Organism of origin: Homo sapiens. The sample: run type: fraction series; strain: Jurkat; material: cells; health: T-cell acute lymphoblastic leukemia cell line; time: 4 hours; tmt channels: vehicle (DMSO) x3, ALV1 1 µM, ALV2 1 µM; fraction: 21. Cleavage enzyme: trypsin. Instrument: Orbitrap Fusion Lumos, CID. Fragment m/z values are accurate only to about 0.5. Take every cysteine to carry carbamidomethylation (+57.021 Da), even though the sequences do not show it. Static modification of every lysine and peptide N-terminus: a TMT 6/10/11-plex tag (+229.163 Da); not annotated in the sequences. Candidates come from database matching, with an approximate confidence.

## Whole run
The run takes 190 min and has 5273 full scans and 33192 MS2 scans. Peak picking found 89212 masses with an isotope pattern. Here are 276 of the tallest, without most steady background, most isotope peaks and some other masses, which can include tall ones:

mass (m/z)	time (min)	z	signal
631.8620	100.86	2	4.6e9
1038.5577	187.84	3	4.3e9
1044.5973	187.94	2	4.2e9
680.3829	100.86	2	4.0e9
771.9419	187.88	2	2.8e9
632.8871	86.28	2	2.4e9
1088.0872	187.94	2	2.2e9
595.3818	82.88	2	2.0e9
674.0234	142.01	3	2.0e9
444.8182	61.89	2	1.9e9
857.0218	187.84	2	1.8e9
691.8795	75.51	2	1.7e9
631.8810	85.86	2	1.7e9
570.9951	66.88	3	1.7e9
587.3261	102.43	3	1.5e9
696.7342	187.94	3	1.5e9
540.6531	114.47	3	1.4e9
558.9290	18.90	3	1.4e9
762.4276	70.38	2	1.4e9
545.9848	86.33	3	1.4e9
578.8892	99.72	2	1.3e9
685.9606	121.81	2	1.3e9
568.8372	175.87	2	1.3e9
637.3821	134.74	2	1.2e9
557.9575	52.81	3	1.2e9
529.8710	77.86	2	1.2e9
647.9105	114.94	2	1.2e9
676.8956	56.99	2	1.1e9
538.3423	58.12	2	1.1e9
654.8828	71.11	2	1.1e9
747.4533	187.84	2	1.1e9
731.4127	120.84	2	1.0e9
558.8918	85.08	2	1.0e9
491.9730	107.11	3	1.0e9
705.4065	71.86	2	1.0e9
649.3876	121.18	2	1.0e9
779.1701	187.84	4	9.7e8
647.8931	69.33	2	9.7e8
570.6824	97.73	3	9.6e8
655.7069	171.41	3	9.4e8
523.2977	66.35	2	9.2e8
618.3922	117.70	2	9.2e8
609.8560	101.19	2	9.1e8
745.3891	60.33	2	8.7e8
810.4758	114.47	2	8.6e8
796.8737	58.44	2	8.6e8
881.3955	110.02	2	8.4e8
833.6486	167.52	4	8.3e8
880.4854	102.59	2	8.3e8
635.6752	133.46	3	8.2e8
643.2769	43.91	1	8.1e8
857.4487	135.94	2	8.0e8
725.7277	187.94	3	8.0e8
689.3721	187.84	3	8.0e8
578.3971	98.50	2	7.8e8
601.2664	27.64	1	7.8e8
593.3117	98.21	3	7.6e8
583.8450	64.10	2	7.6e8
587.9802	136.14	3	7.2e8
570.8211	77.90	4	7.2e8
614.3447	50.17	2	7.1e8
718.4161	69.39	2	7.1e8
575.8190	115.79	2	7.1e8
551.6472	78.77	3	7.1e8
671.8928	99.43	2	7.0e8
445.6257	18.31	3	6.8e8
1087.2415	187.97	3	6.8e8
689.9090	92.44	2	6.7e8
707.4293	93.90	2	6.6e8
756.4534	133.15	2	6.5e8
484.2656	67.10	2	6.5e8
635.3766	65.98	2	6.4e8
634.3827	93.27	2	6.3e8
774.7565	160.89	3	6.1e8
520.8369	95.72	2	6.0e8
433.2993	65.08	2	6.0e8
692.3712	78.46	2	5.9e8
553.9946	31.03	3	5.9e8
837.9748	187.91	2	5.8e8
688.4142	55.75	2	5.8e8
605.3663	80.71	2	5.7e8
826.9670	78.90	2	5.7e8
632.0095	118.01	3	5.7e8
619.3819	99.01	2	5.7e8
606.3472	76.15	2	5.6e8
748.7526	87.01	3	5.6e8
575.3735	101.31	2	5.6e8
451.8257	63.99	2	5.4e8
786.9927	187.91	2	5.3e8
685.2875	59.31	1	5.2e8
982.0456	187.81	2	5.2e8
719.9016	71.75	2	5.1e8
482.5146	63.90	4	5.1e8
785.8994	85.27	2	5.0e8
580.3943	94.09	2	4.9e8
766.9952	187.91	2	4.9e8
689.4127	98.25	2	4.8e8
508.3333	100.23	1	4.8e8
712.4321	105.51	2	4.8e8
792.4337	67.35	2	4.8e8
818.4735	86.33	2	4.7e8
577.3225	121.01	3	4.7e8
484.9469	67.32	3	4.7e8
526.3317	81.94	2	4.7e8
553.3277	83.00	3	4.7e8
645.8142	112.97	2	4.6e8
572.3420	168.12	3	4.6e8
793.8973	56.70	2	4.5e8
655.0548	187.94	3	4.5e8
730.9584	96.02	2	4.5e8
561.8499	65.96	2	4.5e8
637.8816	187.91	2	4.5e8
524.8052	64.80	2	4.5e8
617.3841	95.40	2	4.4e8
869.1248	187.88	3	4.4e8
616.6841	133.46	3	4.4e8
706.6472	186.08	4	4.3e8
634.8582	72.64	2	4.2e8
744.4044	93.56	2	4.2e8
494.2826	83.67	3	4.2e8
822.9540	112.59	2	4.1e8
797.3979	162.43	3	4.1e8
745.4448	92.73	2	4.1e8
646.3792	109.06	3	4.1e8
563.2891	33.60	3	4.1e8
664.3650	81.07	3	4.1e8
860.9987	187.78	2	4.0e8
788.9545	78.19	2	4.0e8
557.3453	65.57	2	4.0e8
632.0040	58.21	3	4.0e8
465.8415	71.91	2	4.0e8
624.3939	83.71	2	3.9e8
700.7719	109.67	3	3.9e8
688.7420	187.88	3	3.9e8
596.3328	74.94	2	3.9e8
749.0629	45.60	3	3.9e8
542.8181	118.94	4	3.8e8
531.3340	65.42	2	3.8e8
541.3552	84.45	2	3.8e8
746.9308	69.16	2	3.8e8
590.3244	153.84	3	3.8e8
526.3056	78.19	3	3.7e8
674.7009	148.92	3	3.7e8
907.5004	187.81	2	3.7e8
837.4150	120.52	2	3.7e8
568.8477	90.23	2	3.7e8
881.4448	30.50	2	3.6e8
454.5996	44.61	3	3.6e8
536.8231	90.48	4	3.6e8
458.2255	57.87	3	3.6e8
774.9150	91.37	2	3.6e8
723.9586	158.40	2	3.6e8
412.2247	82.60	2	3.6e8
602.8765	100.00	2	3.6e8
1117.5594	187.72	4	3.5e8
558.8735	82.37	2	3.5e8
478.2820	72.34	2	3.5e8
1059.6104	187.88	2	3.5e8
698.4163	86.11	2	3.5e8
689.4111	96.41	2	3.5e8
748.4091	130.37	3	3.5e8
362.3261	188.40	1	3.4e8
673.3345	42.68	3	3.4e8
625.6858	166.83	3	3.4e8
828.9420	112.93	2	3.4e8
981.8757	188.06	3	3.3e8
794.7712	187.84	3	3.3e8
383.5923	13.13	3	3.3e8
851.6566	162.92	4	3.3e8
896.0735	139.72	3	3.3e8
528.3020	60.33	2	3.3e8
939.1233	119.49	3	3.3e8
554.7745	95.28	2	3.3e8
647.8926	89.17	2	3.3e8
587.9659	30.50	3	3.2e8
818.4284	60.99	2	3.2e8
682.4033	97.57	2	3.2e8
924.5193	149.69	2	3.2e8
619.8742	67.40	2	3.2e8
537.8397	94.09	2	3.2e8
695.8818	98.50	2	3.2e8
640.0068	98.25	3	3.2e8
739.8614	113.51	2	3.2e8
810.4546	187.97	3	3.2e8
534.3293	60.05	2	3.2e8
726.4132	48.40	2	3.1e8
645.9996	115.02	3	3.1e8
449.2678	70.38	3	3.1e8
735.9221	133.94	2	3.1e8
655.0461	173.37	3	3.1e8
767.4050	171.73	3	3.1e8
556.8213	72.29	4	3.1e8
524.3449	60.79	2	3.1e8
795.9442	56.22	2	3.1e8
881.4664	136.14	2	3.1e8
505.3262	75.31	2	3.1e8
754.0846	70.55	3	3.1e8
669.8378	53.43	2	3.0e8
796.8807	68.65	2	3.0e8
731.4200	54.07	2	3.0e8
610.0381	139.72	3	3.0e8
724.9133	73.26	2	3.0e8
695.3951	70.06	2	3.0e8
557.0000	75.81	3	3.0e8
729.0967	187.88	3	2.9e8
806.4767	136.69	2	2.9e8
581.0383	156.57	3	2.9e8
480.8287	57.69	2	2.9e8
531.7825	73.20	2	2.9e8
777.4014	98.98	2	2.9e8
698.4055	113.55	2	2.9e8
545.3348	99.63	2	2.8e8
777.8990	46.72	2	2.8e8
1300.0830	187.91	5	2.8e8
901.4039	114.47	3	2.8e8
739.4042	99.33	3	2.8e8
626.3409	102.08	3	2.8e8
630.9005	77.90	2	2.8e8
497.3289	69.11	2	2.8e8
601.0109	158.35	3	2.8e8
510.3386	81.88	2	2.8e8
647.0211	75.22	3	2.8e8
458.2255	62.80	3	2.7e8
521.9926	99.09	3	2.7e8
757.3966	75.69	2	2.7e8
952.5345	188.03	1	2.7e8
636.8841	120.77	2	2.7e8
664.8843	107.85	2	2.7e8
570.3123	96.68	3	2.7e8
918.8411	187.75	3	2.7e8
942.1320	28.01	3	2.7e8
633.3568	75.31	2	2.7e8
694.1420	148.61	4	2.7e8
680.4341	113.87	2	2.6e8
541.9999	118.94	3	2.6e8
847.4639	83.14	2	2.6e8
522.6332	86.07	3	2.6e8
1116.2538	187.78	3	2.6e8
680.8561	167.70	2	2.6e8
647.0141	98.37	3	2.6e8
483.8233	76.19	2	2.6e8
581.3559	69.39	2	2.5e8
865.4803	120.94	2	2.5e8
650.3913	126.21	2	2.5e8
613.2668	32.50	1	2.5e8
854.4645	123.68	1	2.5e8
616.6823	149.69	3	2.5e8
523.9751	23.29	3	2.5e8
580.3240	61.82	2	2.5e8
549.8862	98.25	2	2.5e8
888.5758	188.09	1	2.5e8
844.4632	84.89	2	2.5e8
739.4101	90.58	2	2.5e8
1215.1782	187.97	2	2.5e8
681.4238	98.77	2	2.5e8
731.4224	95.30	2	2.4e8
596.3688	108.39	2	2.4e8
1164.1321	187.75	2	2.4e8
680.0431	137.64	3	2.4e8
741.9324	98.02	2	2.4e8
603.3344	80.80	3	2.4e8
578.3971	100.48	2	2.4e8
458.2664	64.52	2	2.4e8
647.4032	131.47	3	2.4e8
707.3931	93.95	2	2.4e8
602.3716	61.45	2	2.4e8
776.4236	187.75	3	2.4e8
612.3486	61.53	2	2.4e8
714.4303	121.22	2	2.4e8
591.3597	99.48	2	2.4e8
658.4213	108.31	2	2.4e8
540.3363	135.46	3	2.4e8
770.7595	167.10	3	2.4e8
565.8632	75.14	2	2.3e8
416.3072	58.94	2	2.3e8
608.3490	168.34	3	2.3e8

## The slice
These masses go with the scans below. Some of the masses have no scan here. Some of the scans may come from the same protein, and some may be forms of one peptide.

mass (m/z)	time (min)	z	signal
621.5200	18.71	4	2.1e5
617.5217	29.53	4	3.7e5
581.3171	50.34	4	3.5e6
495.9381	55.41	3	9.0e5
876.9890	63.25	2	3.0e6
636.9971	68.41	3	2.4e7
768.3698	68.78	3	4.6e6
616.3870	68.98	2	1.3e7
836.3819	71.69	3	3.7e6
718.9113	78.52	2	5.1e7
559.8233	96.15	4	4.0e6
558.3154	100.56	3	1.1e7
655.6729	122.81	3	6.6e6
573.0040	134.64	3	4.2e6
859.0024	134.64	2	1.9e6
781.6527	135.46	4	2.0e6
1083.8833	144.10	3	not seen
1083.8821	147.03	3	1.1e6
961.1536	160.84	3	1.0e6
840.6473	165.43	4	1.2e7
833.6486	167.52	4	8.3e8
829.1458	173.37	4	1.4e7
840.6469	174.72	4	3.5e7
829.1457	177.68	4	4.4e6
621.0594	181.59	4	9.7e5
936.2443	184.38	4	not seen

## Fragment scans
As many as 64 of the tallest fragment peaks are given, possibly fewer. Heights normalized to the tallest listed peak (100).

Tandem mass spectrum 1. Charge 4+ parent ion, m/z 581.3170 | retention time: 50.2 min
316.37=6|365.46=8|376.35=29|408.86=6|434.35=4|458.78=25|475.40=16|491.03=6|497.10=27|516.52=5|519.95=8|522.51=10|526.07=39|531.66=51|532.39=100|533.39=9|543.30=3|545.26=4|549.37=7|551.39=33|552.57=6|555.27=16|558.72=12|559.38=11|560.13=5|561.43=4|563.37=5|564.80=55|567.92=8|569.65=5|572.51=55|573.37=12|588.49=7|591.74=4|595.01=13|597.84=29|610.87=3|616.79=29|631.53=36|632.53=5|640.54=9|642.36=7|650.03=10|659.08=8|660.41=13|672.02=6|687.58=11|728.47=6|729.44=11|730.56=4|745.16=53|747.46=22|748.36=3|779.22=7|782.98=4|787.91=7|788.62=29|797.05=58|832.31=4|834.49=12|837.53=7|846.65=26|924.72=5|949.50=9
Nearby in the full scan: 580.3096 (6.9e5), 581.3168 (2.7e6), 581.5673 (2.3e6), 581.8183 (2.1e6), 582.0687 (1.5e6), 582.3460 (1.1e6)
Peak labels: y1 +K = 376.35, y2 +V = 475.40, y3 +G = 532.39, y4 +V = 631.53, y4^2 = 316.37, y9^2 = 595.01, y10^2 +Q = 659.08, y11^2 +G = 687.58, y11^3 = 458.78, y12^2 +N(+0.98) = 745.16, y12^3 = 497.10, y13^2 +S = 788.62, y13^3 = 526.07, b4 = 660.41, b5 +S = 747.46, b6 +S = 834.49, b7 +N(+0.98) = 949.50, b9^2 +GQ = 567.92, b11^2 +AH = 672.02, b12^2 +I = 728.47, b13^2 +H = 797.05, b13^3 = 531.66, b14^2 +V = 846.65, b14^3 = 564.80, b15^3 +V = 597.84, b4-18 = 642.36, b5-18 = 729.44, b3-18 or y14^3 = 555.27, b17^3 or y10-18^2 = 650.03, y3 M+1 = 533.39, y4 M+1 = 632.53, b5 M+1 = 748.36
Hits:
1. VEDSSSN(+0.98)GQAHIHVVGVK	0.95

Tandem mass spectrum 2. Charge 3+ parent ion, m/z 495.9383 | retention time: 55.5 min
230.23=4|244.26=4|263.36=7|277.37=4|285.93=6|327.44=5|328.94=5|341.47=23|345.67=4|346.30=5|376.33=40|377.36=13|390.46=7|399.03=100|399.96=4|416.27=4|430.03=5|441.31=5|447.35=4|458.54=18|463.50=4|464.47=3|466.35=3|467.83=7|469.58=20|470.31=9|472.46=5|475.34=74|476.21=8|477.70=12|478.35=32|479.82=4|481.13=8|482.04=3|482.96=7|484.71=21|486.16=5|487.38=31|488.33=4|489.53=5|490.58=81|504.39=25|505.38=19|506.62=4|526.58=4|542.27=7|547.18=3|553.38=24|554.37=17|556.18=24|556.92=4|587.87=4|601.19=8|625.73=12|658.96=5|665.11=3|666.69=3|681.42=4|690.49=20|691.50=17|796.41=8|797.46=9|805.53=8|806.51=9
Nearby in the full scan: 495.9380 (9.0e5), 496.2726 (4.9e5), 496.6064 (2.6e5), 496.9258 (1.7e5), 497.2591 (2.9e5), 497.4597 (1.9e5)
Peak labels: y1 +K = 376.33, y2 +Q = 504.39, y3 +W = 690.49, y4 +D = 805.53, b1 +W = 416.27, b2 +H = 553.38, b3 +Q = 681.42, b3^2 = 341.47, b4 +D = 796.41, b4^2 = 399.03, b6^2 +WQ = 556.18, y2-17 = 487.38, y5-18^2 = 458.54, y1 M+1 = 377.36, y2-17 M+1 = 488.33
Hits:
1. WHQDWQK	0.99

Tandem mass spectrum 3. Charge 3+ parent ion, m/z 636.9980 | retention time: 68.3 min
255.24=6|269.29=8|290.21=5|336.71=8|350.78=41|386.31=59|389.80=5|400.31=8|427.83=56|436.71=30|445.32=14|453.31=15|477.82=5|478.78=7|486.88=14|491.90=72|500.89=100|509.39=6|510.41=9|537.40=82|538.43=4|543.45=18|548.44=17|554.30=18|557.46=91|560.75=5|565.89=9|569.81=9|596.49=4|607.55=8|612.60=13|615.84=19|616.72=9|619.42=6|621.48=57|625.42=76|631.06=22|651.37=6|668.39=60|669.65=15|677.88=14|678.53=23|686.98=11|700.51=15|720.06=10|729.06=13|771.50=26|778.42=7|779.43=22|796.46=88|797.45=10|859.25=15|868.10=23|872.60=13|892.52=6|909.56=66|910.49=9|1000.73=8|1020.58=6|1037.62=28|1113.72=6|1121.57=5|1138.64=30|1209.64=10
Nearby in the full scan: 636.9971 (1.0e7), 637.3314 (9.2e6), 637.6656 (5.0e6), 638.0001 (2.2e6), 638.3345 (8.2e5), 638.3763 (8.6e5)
Peak labels: y2 +DR = 290.21, y3 +Y = 453.31, y4 +T = 554.30, y5 +N = 668.39, y6 +Q = 796.46, y7 +L = 909.56, y8 +Q = 1037.62, y9 +T = 1138.64, y9^2 = 569.81, y10 +A = 1209.64, y11^2 +Y = 686.98, b2 +LG = 400.31, b3 +H = 537.40, b3^2 = 269.29, b4 +Y = 700.51, b4^2 = 350.78, b5 +A = 771.50, b5^2 = 386.31, b6 +T = 872.60, b7 +Q = 1000.73, b7^2 = 500.89, b8 +L = 1113.72, b8^2 = 557.46, b9^2 +Q = 621.48, b11^2 +NT = 729.06, b13^2 +YD = 868.10, y5-17 = 651.37, y6-18 = 778.42, y6-17 = 779.43, y7-17 = 892.52, y8-17 = 1020.58, y8-18^2 = 510.41, y9-17 = 1121.57, y10-18^2 = 596.49, b7-18^2 = 491.90, b8-18^2 = 548.44, b9-18^2 = 612.60, b10-18^2 = 669.65, b11-18^2 = 720.06, b13-18^2 = 859.25, a3 = 509.39, parent-18^3 = 631.06, b3 M+1 = 538.43, y6 M+1 = 797.45, y7 M+1 = 910.49
Hits:
1. LGHYATQLQNTYDR	0.99

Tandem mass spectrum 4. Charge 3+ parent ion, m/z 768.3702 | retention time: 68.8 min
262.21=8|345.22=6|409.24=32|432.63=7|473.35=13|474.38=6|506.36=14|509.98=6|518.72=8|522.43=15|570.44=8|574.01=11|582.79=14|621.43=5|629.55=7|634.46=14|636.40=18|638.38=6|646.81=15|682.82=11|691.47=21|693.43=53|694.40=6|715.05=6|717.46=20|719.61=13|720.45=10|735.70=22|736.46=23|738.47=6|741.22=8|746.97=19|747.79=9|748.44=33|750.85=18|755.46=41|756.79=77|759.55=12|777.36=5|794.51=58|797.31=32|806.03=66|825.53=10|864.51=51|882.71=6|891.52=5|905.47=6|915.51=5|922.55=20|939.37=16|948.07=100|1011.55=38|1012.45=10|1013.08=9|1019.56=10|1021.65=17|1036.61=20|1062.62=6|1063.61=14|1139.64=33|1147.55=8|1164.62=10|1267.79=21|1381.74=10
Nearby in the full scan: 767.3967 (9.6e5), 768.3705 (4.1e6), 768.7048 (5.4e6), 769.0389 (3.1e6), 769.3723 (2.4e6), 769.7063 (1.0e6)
Peak labels: y2 +SR = 262.21, y3 +M(+15.99) = 409.24, y4 +I = 522.43, y5 +N = 636.40, y6 +G = 693.43, y7 +T = 794.51, y8 +Q = 922.55, y9 +N = 1036.61, y9^2 = 518.72, y10 +Q = 1164.62, y10^2 = 582.79, y11^2 +Q = 646.81, b4 = 717.46, b5 +F = 864.51, b6 +F = 1011.55, b6^2 = 506.36, b7 +Q = 1139.64, b8 +Q = 1267.79, b8^2 = 634.46, b9 +N = 1381.74, b9^2 = 691.47, b10^2 +Q = 755.46, b11^2 +T = 806.03, b13^2 +GN = 891.52, b14^2 +I = 948.07, b15^2 +M(+15.99) = 1021.65, y7-17 = 777.36, y8-17 = 905.47, y9-17 = 1019.56, y9-18^2 = 509.98, y10-17 = 1147.55, y10-18^2 = 574.01, b3-18 = 570.44, b11-18^2 = 797.31, b12-18^2 = 825.53, b13-18^2 = 882.71, y6 M+1 = 694.40, b6 M+1 = 1012.45
Hits:
1. QETEFFQQNQTGNIM(+15.99)SR	0.99

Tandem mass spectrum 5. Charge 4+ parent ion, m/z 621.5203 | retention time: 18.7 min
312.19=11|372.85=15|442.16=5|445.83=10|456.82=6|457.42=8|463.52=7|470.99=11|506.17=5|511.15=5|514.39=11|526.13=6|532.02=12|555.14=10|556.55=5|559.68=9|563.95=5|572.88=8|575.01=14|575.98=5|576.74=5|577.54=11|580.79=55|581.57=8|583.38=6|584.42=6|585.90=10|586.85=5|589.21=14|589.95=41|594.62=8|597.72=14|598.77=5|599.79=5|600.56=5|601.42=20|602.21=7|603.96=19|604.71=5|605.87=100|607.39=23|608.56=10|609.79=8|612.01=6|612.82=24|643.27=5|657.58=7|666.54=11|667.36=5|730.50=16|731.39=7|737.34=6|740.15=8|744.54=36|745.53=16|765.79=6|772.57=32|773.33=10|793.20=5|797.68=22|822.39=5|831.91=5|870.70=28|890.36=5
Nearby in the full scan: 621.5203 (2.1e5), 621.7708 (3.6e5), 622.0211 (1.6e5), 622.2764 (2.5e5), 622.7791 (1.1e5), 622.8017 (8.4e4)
Peak labels: y2 +HR = 312.19, y4 +SD = 514.39, y5 +E = 643.27, y6 +S = 730.50, y7 +C = 890.36, y7^2 = 445.83, y13^2 = 772.57, y15^2 +PV = 870.70, y15^3 = 580.79, b3 +TLY = 607.39, b4 +H = 744.54, b4^2 = 372.85, b6^2 +PV = 470.99, b10^2 = 666.54, b11^2 +M(+15.99) = 740.15, b12^2 +D = 797.68, b3 M+1 = 608.56, y6 M+1 = 731.39, b4 M+1 = 745.53
Hits:
1. TLYHPVSGSCM(+15.99)DCSESDHR	0.99

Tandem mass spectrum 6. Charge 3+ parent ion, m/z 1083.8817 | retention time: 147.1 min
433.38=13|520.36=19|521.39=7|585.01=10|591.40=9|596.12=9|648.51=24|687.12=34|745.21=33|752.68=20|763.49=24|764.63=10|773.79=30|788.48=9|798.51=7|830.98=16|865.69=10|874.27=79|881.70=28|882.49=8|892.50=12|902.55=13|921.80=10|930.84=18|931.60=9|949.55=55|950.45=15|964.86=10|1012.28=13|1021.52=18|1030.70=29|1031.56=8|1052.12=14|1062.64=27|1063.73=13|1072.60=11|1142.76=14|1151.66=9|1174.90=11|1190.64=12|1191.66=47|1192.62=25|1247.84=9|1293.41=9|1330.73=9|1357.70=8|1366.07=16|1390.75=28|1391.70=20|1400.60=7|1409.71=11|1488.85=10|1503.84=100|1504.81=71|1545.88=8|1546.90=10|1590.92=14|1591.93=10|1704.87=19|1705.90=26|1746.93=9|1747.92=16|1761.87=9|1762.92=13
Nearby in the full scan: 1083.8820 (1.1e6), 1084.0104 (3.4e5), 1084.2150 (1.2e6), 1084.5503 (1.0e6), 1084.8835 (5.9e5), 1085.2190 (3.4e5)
Peak labels: y2 +GK = 433.38, y3 +S = 520.36, y4 +A = 591.40, y5 +G = 648.51, y6 +N(+0.98) = 763.49, y7 +E = 892.50, y8 +G = 949.55, y9 +L = 1062.64, y10 +E = 1191.66, y13 +PSL = 1488.85, y13^2 = 745.21, y14 +G = 1545.88, y14^2 = 773.79, y16 +SN = 1746.93, y16^2 = 874.27, y17^2 +I = 930.84, y21^2 = 1174.90, b5 = 788.48, b6 +N = 902.55, b8 +QC = 1190.64, b10 +SL = 1390.75, b11 +I = 1503.84, b12 +S = 1590.92, b13 +N = 1704.87, b14 +G = 1761.87, b14^2 = 881.70, b24^2 = 1366.07, b7 or y19^2 = 1030.70, y3 M+1 = 521.39, y6 M+1 = 764.63, y8 M+1 = 950.45, y9 M+1 = 1063.73, y10 M+1 = 1192.62, b11 M+1 = 1504.81, b12 M+1 = 1591.93
Hits:
1. IQSETNQCSLISNGPSLELGEN(+0.98)GASGK	0.99

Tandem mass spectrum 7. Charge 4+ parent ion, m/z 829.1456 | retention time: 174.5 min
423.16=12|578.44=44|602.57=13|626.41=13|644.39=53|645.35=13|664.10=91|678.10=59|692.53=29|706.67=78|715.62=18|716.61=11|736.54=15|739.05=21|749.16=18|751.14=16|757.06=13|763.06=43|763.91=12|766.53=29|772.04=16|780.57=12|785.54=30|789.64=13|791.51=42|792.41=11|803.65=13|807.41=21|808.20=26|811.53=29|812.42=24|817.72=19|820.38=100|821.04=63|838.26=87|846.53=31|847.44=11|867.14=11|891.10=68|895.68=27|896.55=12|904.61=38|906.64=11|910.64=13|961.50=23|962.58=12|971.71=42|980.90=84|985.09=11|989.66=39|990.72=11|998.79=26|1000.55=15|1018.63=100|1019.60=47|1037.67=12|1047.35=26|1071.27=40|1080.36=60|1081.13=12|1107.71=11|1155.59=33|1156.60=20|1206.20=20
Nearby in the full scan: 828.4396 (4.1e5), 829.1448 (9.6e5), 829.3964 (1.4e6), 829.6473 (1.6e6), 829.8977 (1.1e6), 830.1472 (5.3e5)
Peak labels: y5 = 644.39, y7 +SD = 846.53, y8 +D = 961.50, y9 +G = 1018.63, y10 +H = 1155.59, y10^2 = 578.44, y13^2 +GTY = 739.05, y14^2 +T = 789.64, y15^2 +P = 838.26, y16^2 +D = 895.68, y18^2 +GI = 980.90, b3 +FWE = 692.53, b4 +V = 791.51, b5 +I = 904.61, b9^2 = 678.10, b10^2 +G = 706.67, b11^2 +I = 763.06, b12^2 +D = 820.38, b16^2 = 998.79, b17^2 +Y = 1080.36, b22^3 = 891.10, y5-18 = 626.41, y9-18 = 1000.55, b14-18^2 = 910.64, b17-18^2 = 1071.27, y5 M+1 = 645.35, b4 M+1 = 792.41, y7 M+1 = 847.44, y8 M+1 = 962.58, y9 M+1 = 1019.60, y10 M+1 = 1156.60
Hits:
1. FWEVISD(-18.01)EHGIDPTGTYHGDSDLQLDR	0.40
2. FWEVIS(-18.01)DEHGIDPTGTYHGDSDLQLDR	0.30
3. FWEVISDE(-18.01)HGIDPTGTYHGDSDLQLDR	0.15
The doubt is over which residue is modified.

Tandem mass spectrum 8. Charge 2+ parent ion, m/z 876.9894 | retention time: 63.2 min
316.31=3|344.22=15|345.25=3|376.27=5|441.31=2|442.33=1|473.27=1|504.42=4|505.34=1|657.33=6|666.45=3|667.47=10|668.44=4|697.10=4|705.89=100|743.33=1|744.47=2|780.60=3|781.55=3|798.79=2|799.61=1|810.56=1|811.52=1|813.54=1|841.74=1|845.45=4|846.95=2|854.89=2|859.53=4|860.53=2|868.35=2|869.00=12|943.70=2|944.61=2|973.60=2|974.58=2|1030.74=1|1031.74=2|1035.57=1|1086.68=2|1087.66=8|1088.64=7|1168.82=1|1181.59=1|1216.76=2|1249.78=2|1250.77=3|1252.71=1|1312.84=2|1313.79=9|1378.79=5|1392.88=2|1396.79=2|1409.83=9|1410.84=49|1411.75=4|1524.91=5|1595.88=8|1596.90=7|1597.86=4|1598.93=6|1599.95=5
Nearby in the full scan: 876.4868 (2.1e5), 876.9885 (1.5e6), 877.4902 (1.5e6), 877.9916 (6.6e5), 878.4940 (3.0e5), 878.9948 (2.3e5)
Peak labels: y1 +K = 376.27, y2 +Q = 504.42, y3 +Y = 667.47, y4 +I = 780.60, y7 +GSY = 1087.66, y10 +PPQ = 1409.83, b1 +N = 344.22, b2 +P = 441.31, b4 +PQ = 666.45, b7 +GSY = 973.60, b8 +I = 1086.68, y10-17 = 1392.88, a1 = 316.31, y2 M+1 = 505.34, y3 M+1 = 668.44, y7 M+1 = 1088.64
Hits:
1. NPPQGSYIYQK	0.99

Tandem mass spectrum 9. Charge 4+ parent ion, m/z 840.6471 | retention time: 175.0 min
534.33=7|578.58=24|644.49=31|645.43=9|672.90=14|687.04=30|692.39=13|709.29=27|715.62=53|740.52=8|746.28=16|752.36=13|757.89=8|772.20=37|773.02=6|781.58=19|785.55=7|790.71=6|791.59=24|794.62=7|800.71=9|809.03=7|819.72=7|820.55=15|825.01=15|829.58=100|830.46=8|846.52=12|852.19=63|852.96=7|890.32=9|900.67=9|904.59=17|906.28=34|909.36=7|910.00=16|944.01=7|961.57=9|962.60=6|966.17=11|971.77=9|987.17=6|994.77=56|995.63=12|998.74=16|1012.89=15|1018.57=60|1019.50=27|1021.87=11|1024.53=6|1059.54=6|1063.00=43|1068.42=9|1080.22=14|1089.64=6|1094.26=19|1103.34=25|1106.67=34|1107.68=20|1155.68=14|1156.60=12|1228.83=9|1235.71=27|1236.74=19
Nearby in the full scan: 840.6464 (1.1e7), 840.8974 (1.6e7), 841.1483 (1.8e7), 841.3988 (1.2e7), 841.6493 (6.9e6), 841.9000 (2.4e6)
Peak labels: y5 = 644.49, y7 +SD = 846.52, y8 +D = 961.57, y9 +G = 1018.57, y10 +H = 1155.68, y10^2 = 578.58, y15^2 = 852.19, y16^2 +D = 909.36, y17^2 +I = 966.17, y18^2 +G = 994.77, y19^2 +H = 1063.00, y22^2 +SDE = 1228.83, b3 +FWE = 692.39, b4 +V = 791.59, b5 +I = 904.59, b7 +SD = 1106.67, b8 +E = 1235.71, b9^2 +H = 687.04, b10^2 +G = 715.62, b11^2 +I = 772.20, b12^2 +D = 829.58, b16^2 = 1021.87, b17^2 +Y = 1103.34, b22^3 = 906.28, b17-18^2 = 1094.26, y5 M+1 = 645.43, y8 M+1 = 962.60, y9 M+1 = 1019.50, b7 M+1 = 1107.68, y10 M+1 = 1156.60, b8 M+1 = 1236.74
Hits:
1. FWEVISDEHGIDPTGT(+27.99)YHGDSDLQLDR	0.55
2. FWEVISDEHGIDPT(+27.99)GTYHGDSDLQLDR	0.35
The doubt is over which residue is modified.

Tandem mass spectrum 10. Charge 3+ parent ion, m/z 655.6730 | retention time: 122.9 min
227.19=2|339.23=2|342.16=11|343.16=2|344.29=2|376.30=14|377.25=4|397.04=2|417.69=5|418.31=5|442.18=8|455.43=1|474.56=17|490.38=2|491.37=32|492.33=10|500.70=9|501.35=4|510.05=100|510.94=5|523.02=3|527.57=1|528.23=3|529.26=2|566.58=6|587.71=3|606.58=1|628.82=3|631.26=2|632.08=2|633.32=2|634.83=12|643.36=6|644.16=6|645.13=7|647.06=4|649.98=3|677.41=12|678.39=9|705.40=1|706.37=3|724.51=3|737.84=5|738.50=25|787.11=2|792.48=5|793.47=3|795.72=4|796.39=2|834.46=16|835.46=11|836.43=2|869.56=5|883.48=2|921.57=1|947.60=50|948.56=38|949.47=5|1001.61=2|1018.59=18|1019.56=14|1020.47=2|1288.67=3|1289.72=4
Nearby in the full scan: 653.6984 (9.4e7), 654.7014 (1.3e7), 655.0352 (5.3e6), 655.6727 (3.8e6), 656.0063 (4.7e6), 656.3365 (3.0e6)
Peak labels: y1 +K = 376.30, y2 +D = 491.37, y3 +W = 677.41, y4 +D = 792.48, y6 +PE = 1018.59, y6^2 = 510.05, y7^2 +L = 566.58, y10^2 +SQE = 738.50, b2 +LM(+15.99) = 490.38, b4 +SQ = 705.40, b5 +E = 834.46, b6 +L = 947.60, b6^2 = 474.56, b7^2 +P = 523.02, b9 +ED = 1288.67, b10^2 +W = 737.84, y6-18^2 = 500.70, y1 M+1 = 377.25, y2 M+1 = 492.33, y4 M+1 = 793.47, b6 M+1 = 948.56, y6 M+1 = 1019.56
Hits:
1. LM(+15.99)SQELPEDWDK	0.99

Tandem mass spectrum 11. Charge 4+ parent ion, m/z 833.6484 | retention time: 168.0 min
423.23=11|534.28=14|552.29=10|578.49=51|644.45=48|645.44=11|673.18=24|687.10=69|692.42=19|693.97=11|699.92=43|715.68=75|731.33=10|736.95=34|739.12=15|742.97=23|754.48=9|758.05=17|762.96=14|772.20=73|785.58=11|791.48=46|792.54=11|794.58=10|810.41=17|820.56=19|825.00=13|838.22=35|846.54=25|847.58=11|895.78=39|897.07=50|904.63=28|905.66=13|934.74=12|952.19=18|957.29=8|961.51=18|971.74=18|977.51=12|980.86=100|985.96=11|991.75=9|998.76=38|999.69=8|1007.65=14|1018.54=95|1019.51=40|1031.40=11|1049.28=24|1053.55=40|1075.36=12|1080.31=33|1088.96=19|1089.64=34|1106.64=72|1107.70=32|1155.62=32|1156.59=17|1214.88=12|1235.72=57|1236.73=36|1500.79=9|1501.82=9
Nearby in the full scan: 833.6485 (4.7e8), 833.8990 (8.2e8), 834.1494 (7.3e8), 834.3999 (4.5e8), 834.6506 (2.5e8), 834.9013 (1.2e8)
Peak labels: y5 = 644.45, y7 +SD = 846.54, y8 +D = 961.51, y9 +G = 1018.54, y10 +H = 1155.62, y10^2 = 578.49, y13^2 +GTY = 739.12, y15^2 +PT = 838.22, y16^2 +D = 895.78, y17^2 +I = 952.19, y18^2 +G = 980.86, y19^2 +H = 1049.28, y19^3 = 699.92, y20^3 +E = 742.97, y22^2 +SD = 1214.88, y22^3 = 810.41, y26^3 = 985.96, b3 +FWE = 692.42, b4 +V = 791.48, b5 +I = 904.63, b6 +S = 991.75, b7 +D = 1106.64, b8 +E = 1235.72, b9^2 +H = 687.10, b10^2 +G = 715.68, b15^2 = 957.29, b16^2 +T = 1007.65, b17^2 +Y = 1088.96, b22^3 = 897.07, b23^3 +L = 934.74, b24^3 +Q = 977.51, b26^3 +LD = 1053.55, b16-18^2 = 998.76, b17-18^2 = 1080.31, b11^2 or b18^3 = 772.20, y5 M+1 = 645.44, b4 M+1 = 792.54, y7 M+1 = 847.58, b5 M+1 = 905.66, y9 M+1 = 1019.51, b7 M+1 = 1107.70, y10 M+1 = 1156.59, b8 M+1 = 1236.73
Hits:
1. FWEVISDEHGIDPTGTYHGDSDLQLDR	0.99

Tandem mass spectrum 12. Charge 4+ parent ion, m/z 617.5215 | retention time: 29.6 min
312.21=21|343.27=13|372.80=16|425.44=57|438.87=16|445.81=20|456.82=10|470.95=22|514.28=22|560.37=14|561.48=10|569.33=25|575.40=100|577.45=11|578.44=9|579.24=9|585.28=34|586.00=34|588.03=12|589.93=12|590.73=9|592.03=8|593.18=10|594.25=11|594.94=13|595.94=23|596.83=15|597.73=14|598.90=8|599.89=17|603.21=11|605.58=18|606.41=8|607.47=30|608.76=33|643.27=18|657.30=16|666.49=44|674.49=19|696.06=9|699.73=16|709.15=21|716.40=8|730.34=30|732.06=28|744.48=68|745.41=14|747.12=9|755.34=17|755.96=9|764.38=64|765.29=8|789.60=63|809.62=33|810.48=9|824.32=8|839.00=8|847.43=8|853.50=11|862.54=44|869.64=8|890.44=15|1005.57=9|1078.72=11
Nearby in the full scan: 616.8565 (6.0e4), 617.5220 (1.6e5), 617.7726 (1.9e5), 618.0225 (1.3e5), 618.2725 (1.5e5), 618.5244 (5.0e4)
Against scan 5, the neutral mass is about 16.00 Da lighter. Recurring here: scan 5's b6^2, b10^2, y2, y4, y5, y6, y7 and y7^2. Shifted by that mass, divided by the ion's charge: that scan's b11^2 to 732.06, b12^2 to 789.60, y13^2 to 764.38, y15^2 to 862.54, y15^3 to 575.40.
Peak labels: y2 +HR = 312.21, y4 +SD = 514.28, y5 +E = 643.27, y6 +S = 730.34, y7 +C = 890.44, y7^2 = 445.81, y13^2 = 764.38, y15^2 +PV = 862.54, y15^3 = 575.40, b3 +TLY = 607.47, b4 +H = 744.48, b4^2 = 372.80, b6^2 +PV = 470.95, b10^2 = 666.49, b11^2 +M = 732.06, b12^2 +D = 789.60, b13^2 +C = 869.64, b17^2 = 1078.72, b9-18^2 = 577.45, a4 = 716.40, b4 M+1 = 745.41
Hits:
1. TLYHPVSGSCMDCSESDHR	0.99

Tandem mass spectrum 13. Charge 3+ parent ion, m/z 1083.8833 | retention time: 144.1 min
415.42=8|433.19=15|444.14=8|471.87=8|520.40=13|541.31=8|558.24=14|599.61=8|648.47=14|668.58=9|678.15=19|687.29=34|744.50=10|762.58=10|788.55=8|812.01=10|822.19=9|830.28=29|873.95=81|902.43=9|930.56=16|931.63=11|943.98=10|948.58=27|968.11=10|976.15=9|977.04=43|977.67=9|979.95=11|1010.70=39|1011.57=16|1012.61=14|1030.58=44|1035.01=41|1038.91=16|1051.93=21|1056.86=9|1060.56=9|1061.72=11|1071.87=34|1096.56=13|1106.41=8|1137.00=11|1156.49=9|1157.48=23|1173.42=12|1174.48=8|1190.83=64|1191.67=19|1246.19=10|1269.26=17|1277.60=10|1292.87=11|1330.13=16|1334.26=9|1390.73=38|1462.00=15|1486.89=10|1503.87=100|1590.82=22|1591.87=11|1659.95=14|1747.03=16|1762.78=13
The same precursor as scan 6, but 3 min earlier. A modification may sit on another residue here, which would move the fragments between the two sites. Shared peaks include that scan's b6, b11, b12, y2, y3, y5, y16 and y16^2.
Peak labels: y2 +GK = 433.19, y3 +S = 520.40, y5 +GA = 648.47, y6 +N = 762.58, y8 +GE = 948.58, y9 +L = 1061.72, y10 +E = 1190.83, y15 = 1659.95, y16 +S = 1747.03, y16^2 = 873.95, b3 +IQS = 558.24, b4 +E = 687.29, b5 +T = 788.55, b6 +N = 902.43, b9 +QCS = 1277.60, b11 +LI = 1503.87, b12 +S = 1590.82, b14 +N(+0.98)G = 1762.78, b23^2 = 1330.13, y2-18 = 415.42, b3-17 = 541.31, b22-18^2 = 1292.87, y13^2 or y6-18 = 744.50, y12 or b10 = 1390.73, y10 M+1 = 1191.67, b12 M+1 = 1591.87
Hits:
1. IQSETNQCSLISN(+0.98)GPSLELGENGASGK	0.90

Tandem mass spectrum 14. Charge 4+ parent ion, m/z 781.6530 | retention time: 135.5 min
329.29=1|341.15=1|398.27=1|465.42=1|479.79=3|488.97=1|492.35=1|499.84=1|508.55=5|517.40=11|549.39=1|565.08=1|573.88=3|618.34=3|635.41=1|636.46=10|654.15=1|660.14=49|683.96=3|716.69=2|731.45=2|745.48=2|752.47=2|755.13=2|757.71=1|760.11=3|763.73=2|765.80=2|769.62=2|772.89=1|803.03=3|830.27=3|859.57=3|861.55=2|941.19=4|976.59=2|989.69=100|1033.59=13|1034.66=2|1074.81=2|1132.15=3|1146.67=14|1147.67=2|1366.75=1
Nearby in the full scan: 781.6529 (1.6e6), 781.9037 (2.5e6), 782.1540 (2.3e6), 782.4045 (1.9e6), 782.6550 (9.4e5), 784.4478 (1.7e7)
Peak labels: y5 = 517.40, y12^2 = 683.96, y13^2 +H = 752.47, y14^2 +T = 803.03, y16^2 +YL = 941.19, y17^2 +P = 989.69, y17^3 = 660.14, y19^2 +GI = 1074.81, y20^2 +D = 1132.15, y22^3 +PQ = 830.27, b1 +V = 329.29, b2 +Y = 492.35, b3 +G = 549.39, b4 +S = 636.46, b6 +PQ = 861.55, b7 +D = 976.59, b8 +G = 1033.59, b9 +I = 1146.67, b4-18 = 618.34, b8 M+1 = 1034.66, b9 M+1 = 1147.67
Hits:
1. VYGSPQDGIPYLTHPLCHQDVVSVGR	0.99

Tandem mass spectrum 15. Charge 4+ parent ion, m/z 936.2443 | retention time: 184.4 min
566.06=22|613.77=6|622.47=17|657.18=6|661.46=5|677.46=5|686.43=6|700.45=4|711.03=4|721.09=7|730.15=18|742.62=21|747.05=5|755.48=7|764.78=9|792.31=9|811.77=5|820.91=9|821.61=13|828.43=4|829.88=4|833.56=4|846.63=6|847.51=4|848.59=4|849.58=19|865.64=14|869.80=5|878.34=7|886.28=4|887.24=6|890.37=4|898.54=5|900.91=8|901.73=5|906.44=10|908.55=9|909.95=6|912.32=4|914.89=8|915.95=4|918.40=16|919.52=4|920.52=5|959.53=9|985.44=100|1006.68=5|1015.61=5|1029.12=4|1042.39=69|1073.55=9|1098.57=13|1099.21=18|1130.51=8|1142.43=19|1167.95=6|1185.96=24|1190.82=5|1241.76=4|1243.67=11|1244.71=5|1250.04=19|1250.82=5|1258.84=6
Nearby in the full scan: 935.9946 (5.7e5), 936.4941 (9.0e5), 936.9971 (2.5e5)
Peak labels: y12^2 = 742.62, y17^2 = 985.44, y18^2 +N = 1042.39, y19^2 +L = 1098.57, y20^2 +S = 1142.43, y21^2 +S = 1185.96, y22^2 +Q = 1250.04, b5 = 661.46, b8 +GQL = 959.53, b9 +N = 1073.55, b10 +G = 1130.51, b11 +L = 1243.67, b11^2 = 622.47, b7-18 = 828.43, b11 M+1 = 1244.71
Hits:
1. GSSAEGQLNGLQSSLNPAAFVPITSSTDPAHTK isolated at M+1	0.90

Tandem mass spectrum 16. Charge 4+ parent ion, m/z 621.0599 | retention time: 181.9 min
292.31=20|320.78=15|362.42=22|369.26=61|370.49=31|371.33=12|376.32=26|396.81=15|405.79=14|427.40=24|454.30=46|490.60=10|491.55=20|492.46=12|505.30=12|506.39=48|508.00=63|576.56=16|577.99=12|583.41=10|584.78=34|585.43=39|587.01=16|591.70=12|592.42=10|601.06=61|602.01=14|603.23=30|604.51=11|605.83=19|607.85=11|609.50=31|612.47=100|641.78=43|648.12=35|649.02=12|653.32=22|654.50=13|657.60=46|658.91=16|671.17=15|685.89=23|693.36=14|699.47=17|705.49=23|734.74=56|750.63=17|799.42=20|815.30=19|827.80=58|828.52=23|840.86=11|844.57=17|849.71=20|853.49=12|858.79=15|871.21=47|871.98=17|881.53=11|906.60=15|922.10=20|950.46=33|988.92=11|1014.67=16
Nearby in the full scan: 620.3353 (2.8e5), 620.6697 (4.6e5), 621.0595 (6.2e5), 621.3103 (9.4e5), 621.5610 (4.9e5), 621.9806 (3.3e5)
Peak labels: y3 +PPR = 369.26, y4 +H = 506.39, y5 +F = 653.32, y7 +SL = 853.49, y7^2 = 427.40, y9^2 +WE = 584.78, y10^2 +I = 641.78, y11^2 +W = 734.74, y13^2 +GE = 827.80, y14^2 +S = 871.21, y16^2 +GT = 950.46, b2 +SH = 454.30, b3 +E = 583.41, b3^2 = 292.31, b4^2 +G = 320.78, b6 +TS = 828.52, b8^2 +GE = 508.00, b9^2 +W = 601.06, b10^2 +I = 657.60, b11^2 +W = 750.63, b12^2 +E = 815.30, b13^2 +S = 858.79, y17^2 or b8 = 1014.67
Hits:
1. SHEGTSGEWIWESLFHPPR	0.99

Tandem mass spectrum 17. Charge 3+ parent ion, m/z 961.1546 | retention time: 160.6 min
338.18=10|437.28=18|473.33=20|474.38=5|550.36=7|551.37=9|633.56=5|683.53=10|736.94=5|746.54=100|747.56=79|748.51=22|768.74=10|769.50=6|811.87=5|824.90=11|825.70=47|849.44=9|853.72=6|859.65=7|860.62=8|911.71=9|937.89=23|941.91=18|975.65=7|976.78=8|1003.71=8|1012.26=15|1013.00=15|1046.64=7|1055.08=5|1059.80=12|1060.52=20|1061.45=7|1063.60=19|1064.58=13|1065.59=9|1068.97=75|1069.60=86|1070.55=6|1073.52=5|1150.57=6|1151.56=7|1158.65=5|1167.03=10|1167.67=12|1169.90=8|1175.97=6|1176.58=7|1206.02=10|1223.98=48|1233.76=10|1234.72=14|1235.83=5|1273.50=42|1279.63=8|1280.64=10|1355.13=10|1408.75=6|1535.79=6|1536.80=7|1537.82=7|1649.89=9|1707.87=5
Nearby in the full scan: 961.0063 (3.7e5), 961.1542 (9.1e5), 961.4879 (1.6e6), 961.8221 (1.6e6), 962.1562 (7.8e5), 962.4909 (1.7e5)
Peak labels: y2 +YR = 338.18, y3 +V = 437.28, y4 +I = 550.36, y6 +PV = 746.54, y7 +I = 859.65, y11 = 1233.76, b7 = 849.44, b9 +TL = 1063.60, b10 +S = 1150.57, b11 +E = 1279.63, b13 +QQ = 1535.79, b13^2 = 768.74, b14^2 +L = 824.90, b15^2 +G = 853.72, b18^2 +DSD = 1012.26, b19^2 +I = 1068.97, b21^2 +PV = 1167.03, y10-18 = 1158.65, y21-18^2 = 1167.67, b19-18^2 = 1059.80, b9 M+1 = 1064.58, b13 M+1 = 1536.80
Hits:
1. AAASM(+15.99)GDTLSEQQLGDSDIPVIVYR	0.99

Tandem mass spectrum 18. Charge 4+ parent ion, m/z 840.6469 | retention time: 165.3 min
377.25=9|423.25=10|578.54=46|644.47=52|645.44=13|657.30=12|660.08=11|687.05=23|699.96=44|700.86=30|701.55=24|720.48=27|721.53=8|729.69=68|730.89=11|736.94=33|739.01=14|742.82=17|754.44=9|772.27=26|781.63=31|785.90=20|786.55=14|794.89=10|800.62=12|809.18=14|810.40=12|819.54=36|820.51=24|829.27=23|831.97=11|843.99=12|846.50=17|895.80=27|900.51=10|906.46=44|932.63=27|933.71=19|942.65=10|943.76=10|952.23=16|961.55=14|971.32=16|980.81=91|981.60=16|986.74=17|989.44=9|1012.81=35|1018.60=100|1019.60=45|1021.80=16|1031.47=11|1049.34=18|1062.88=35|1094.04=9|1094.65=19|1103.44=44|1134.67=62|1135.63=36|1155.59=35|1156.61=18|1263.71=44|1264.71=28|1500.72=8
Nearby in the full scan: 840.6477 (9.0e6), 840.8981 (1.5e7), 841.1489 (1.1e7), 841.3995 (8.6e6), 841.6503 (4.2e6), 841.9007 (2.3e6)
Peak labels: no assignments
Hits: none found

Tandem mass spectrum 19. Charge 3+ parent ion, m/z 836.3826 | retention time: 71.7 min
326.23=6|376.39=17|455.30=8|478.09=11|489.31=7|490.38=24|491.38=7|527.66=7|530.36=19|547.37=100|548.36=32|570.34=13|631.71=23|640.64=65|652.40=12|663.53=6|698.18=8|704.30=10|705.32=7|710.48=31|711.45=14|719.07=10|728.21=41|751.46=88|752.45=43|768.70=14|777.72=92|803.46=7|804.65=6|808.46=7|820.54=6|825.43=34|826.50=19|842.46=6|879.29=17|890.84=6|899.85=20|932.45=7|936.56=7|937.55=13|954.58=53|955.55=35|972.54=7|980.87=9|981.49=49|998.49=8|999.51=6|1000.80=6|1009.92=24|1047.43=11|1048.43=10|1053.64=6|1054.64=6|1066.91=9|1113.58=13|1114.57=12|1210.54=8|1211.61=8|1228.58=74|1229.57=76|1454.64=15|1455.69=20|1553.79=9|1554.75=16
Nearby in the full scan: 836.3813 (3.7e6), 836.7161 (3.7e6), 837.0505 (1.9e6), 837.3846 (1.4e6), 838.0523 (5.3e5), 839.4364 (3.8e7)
Peak labels: y1 +K = 376.39, y2 +N = 490.38, y3 +G = 547.37, y4 +Y = 710.48, y5 +D = 825.43, y6 +E = 954.58, y6^2 = 478.09, y7 +V = 1053.64, y9^2 +PE = 640.64, y10^2 +D = 698.18, y13^2 +SCD = 879.29, b3 +SGD = 489.31, b4 +Y = 652.40, b5 +V = 751.46, b7 +SC = 998.49, b8 +D = 1113.58, b9 +D = 1228.58, b10^2 +P = 663.53, b11 +E = 1454.64, b11^2 = 728.21, b12 +V = 1553.79, b12^2 = 777.72, b14^2 +ED = 899.85, b15^2 +Y = 980.87, y3-17 = 530.36, y5-17 = 808.46, y6-18 = 936.56, y6-17 = 937.55, b6-18 = 820.54, b9-18 = 1210.54, b11-18^2 = 719.07, y2 M+1 = 491.38, y3 M+1 = 548.36, y4 M+1 = 711.45, b5 M+1 = 752.45, y5 M+1 = 826.50, y6 M+1 = 955.55, b7 M+1 = 999.51, b8 M+1 = 1114.57, b9-18 M+1 = 1211.61
Hits:
1. SGDYVSCDDPEVEDYGNK	0.99

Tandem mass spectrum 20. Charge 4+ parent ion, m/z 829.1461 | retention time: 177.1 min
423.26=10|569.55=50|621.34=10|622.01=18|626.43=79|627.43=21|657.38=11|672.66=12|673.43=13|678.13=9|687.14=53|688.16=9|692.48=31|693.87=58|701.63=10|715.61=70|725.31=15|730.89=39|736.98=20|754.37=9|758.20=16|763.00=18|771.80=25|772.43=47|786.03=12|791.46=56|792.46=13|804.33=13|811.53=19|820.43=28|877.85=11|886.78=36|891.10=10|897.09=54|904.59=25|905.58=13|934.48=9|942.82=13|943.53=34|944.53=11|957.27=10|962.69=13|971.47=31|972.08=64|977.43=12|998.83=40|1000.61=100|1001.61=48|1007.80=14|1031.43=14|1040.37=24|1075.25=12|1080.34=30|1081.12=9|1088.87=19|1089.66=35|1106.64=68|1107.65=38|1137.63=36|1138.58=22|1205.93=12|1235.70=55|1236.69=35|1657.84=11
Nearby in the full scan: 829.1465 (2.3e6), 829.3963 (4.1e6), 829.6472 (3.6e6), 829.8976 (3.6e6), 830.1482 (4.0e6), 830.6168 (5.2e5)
Against scan 11, the neutral mass is about 18.01 Da lighter. Recurring here: that scan's b7, b8, b9^2, b10^2, b15^2, b16^2, b22^3 and b24^3. Shifted by that mass, divided by the ion's charge: that scan's y5 to 626.43, y8 to 943.53, y9 to 1000.61, y10 to 1137.63, y10^2 to 569.55.
Peak labels: y5 = 626.43, y8 +DSD = 943.53, y9 +G = 1000.61, y10 +H = 1137.63, y10^2 = 569.55, y12^2 +TY = 701.63, y16^2 = 886.78, y17^2 +I = 942.82, y18^2 +G = 971.47, y19^2 +H = 1040.37, y19^3 = 693.87, y20^3 +E = 736.98, y22^2 +SD = 1205.93, y22^3 = 804.33, b3 +FWE = 692.48, b4 +V = 791.46, b5 +I = 904.59, b7 +SD = 1106.64, b8 +E = 1235.70, b9^2 +H = 687.14, b10^2 +G = 715.61, b12 +ID = 1657.84, b15^2 +PTG = 957.27, b16^2 +T = 1007.80, b22^3 = 897.09, b24^3 +LQ = 977.43, y7-17 = 811.53, y18-18^2 = 962.69, b17-18^2 = 1080.34, y5 M+1 = 627.43, b4 M+1 = 792.46, b5 M+1 = 905.58, y8 M+1 = 944.53, y9 M+1 = 1001.61, b7 M+1 = 1107.65, y10 M+1 = 1138.58, b8 M+1 = 1236.69
Hits:
1. FWEVISDEHGIDPTGTYHGDSDLQLD(-18.01)R	0.50
2. FWEVISDEHGIDPTGTYHGDSD(-18.01)LQLDR	0.15
3. FWEVISDEHGIDPTGTYHGDS(-18.01)DLQLDR	0.10
4. FWEVISDEHGIDPTGTYHGD(-18.01)SDLQLDR	0.05
The doubt is over which residue is modified.

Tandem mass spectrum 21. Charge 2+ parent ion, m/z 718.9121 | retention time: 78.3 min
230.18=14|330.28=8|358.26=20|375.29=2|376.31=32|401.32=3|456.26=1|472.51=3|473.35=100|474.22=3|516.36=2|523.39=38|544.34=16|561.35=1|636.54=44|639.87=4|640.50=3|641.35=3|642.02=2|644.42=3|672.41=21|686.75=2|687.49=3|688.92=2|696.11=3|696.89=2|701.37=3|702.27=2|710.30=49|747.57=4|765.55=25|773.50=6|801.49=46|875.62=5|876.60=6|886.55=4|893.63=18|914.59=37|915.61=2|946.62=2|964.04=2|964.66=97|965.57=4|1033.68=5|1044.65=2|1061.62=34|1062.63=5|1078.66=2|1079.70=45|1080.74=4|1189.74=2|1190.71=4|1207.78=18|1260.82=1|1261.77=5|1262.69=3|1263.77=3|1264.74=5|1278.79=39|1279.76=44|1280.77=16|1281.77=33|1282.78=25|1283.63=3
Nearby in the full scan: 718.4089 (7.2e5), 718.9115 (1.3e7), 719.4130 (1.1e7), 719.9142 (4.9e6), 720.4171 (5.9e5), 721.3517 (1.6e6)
Peak labels: y1 +K = 376.31, y2 +F = 523.39, y3 +L = 636.54, y4 +E = 765.55, y5 +Q = 893.63, y6 +A = 964.66, y7 +D = 1079.70, b1 +Q = 358.26, b2 +D = 473.35, b3 +A = 544.34, b4 +Q = 672.41, b5 +E = 801.49, b6 +L = 914.59, b7 +F = 1061.62, y4-18 = 747.57, y5-18 = 875.62, y5-17 = 876.60, y6-18 = 946.62, b7-17 = 1044.65, a1 = 330.28, a3 = 516.36, a4 = 644.42, a5 = 773.50, a6 = 886.55, a7 = 1033.68, parent-18^2 = 710.30, b2 M+1 = 474.22, b6 M+1 = 915.61, y6 M+1 = 965.57, y7 M+1 = 1080.74
Hits:
1. QDAQELFK	0.99

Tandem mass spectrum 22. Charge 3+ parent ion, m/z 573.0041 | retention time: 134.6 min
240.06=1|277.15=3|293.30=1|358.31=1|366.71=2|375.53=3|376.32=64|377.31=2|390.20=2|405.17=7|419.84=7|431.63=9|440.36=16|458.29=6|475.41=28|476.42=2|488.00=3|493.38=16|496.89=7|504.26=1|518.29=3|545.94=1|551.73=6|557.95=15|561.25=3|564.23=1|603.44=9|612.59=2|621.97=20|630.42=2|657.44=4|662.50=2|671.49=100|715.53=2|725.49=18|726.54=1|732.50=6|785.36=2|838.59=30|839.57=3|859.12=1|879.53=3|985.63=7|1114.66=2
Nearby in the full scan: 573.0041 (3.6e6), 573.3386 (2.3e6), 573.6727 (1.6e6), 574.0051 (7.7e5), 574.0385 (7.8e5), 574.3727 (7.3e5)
Peak labels: y1 +K = 376.32, y2 +V = 475.41, y3 +Q = 603.44, y4 +E = 732.50, y4^2 = 366.71, y5 +M(+15.99) = 879.53, y6^2 +I = 496.89, b2 +LD = 458.29, b5 +PGL = 725.49, b6 +I = 838.59, b6^2 = 419.84, b7 +M(+15.99) = 985.63, b7^2 = 493.38, b8 +E = 1114.66, b8^2 = 557.95, b10^2 +QV = 671.49, y6-18^2 = 488.00, y5-18^2 or y5-17^2 = 431.63, b2-18 or y5^2 = 440.36, y1 M+1 = 377.31, y2 M+1 = 476.42, b5 M+1 = 726.54, b6 M+1 = 839.57
Hits:
1. LDPGLIM(+15.99)EQVK	0.99

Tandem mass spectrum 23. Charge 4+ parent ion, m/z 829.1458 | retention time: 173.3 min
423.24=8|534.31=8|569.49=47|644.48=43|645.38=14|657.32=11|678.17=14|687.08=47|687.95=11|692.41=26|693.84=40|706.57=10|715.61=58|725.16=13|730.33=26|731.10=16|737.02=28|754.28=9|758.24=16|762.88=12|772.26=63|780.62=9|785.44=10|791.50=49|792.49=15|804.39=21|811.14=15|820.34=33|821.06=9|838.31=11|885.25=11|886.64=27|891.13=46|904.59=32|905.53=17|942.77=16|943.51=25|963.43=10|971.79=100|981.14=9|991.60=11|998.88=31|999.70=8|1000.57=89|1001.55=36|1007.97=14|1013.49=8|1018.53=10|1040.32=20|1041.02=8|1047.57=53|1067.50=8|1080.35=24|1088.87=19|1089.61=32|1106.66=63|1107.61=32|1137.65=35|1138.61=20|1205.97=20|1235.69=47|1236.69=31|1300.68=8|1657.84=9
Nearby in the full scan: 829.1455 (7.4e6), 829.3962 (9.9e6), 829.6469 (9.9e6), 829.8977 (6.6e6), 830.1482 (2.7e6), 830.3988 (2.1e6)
Peak labels: no assignments
Hits: unidentified

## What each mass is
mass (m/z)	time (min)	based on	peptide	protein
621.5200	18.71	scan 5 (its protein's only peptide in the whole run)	TLYHPVSGSCM(+15.99)DCSESDHR	GALNT10 (rests on one peptide)
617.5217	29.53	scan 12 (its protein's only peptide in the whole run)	TLYHPVSGSCMDCSESDHR	GALNT10 (rests on one peptide)
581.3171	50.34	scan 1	VEDSSSN(+0.98)GQAHIHVVGVK	ARID2
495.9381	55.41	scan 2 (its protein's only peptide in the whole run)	WHQDWQK	ARSK (rests on one peptide)
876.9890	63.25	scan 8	NPPQGSYIYQK	ARAP1
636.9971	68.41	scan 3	LGHYATQLQNTYDR	STAT5B
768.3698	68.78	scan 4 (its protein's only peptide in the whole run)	QETEFFQQNQTGNIM(+15.99)SR	TAP1 (rests on one peptide)
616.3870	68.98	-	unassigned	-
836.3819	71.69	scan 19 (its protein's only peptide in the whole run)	SGDYVSCDDPEVEDYGNK	TTLL5 (rests on one peptide)
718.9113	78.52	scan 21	QDAQELFK	CRNKL1
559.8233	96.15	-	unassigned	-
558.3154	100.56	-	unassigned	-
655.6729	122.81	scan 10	LM(+15.99)SQELPEDWDK	P4HB
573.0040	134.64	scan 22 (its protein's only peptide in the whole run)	LDPGLIM(+15.99)EQVK	TIMM13 (rests on one peptide)
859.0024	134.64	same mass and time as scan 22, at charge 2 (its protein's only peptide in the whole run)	LDPGLIM(+15.99)EQVK	TIMM13 (rests on one peptide)
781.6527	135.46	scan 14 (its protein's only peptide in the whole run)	VYGSPQDGIPYLTHPLCHQDVVSVGR	PNKD (rests on one peptide)
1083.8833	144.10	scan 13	IQSETNQCSLISN(+0.98)GPSLELGENGASGK	ARID2
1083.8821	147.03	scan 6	IQSETNQCSLISNGPSLELGEN(+0.98)GASGK	ARID2
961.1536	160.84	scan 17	AAASM(+15.99)GDTLSEQQLGDSDIPVIVYR	ARAP1
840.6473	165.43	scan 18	unassigned	-
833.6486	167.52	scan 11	FWEVISDEHGIDPTGTYHGDSDLQLDR	TUBB
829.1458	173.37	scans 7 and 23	FWEVISD(-18.01)EHGIDPTGTYHGDSDLQLDR (site uncertain)	TUBB
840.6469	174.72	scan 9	FWEVISDEHGIDPTGT(+27.99)YHGDSDLQLDR (site uncertain)	TUBB
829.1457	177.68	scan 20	FWEVISDEHGIDPTGTYHGDSDLQLD(-18.01)R (site uncertain)	TUBB
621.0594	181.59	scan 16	SHEGTSGEWIWESLFHPPR	ARID2
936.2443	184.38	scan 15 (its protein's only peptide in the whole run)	GSSAEGQLNGLQSSLNPAAFVPITSSTDPAHTK isolated at M+1	TTLL5 (rests on one peptide)

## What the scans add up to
- Scans 1, 6, 13 and 16: 3 peptides of AT-rich interactive domain-containing protein 2 (ARID2, Q68CP9). These scans cover residues 256-274, 583-600 and 1312-1338 of its 1835 residues.
- Scans 8 and 17: 2 peptides of Arf-GAP with Rho-GAP domain, ANK repeat and PH domain-containing protein 1 (ARAP1, Q96P48). These scans cover residues 337-347 and 952-976 of its 1450 residues.
- Scans 15 and 19: 2 peptides of Tubulin polyglutamylase TTLL5 (TTLL5, Q6EMB2). These scans cover residues 276-293 and 1248-1280 of its 1281 residues.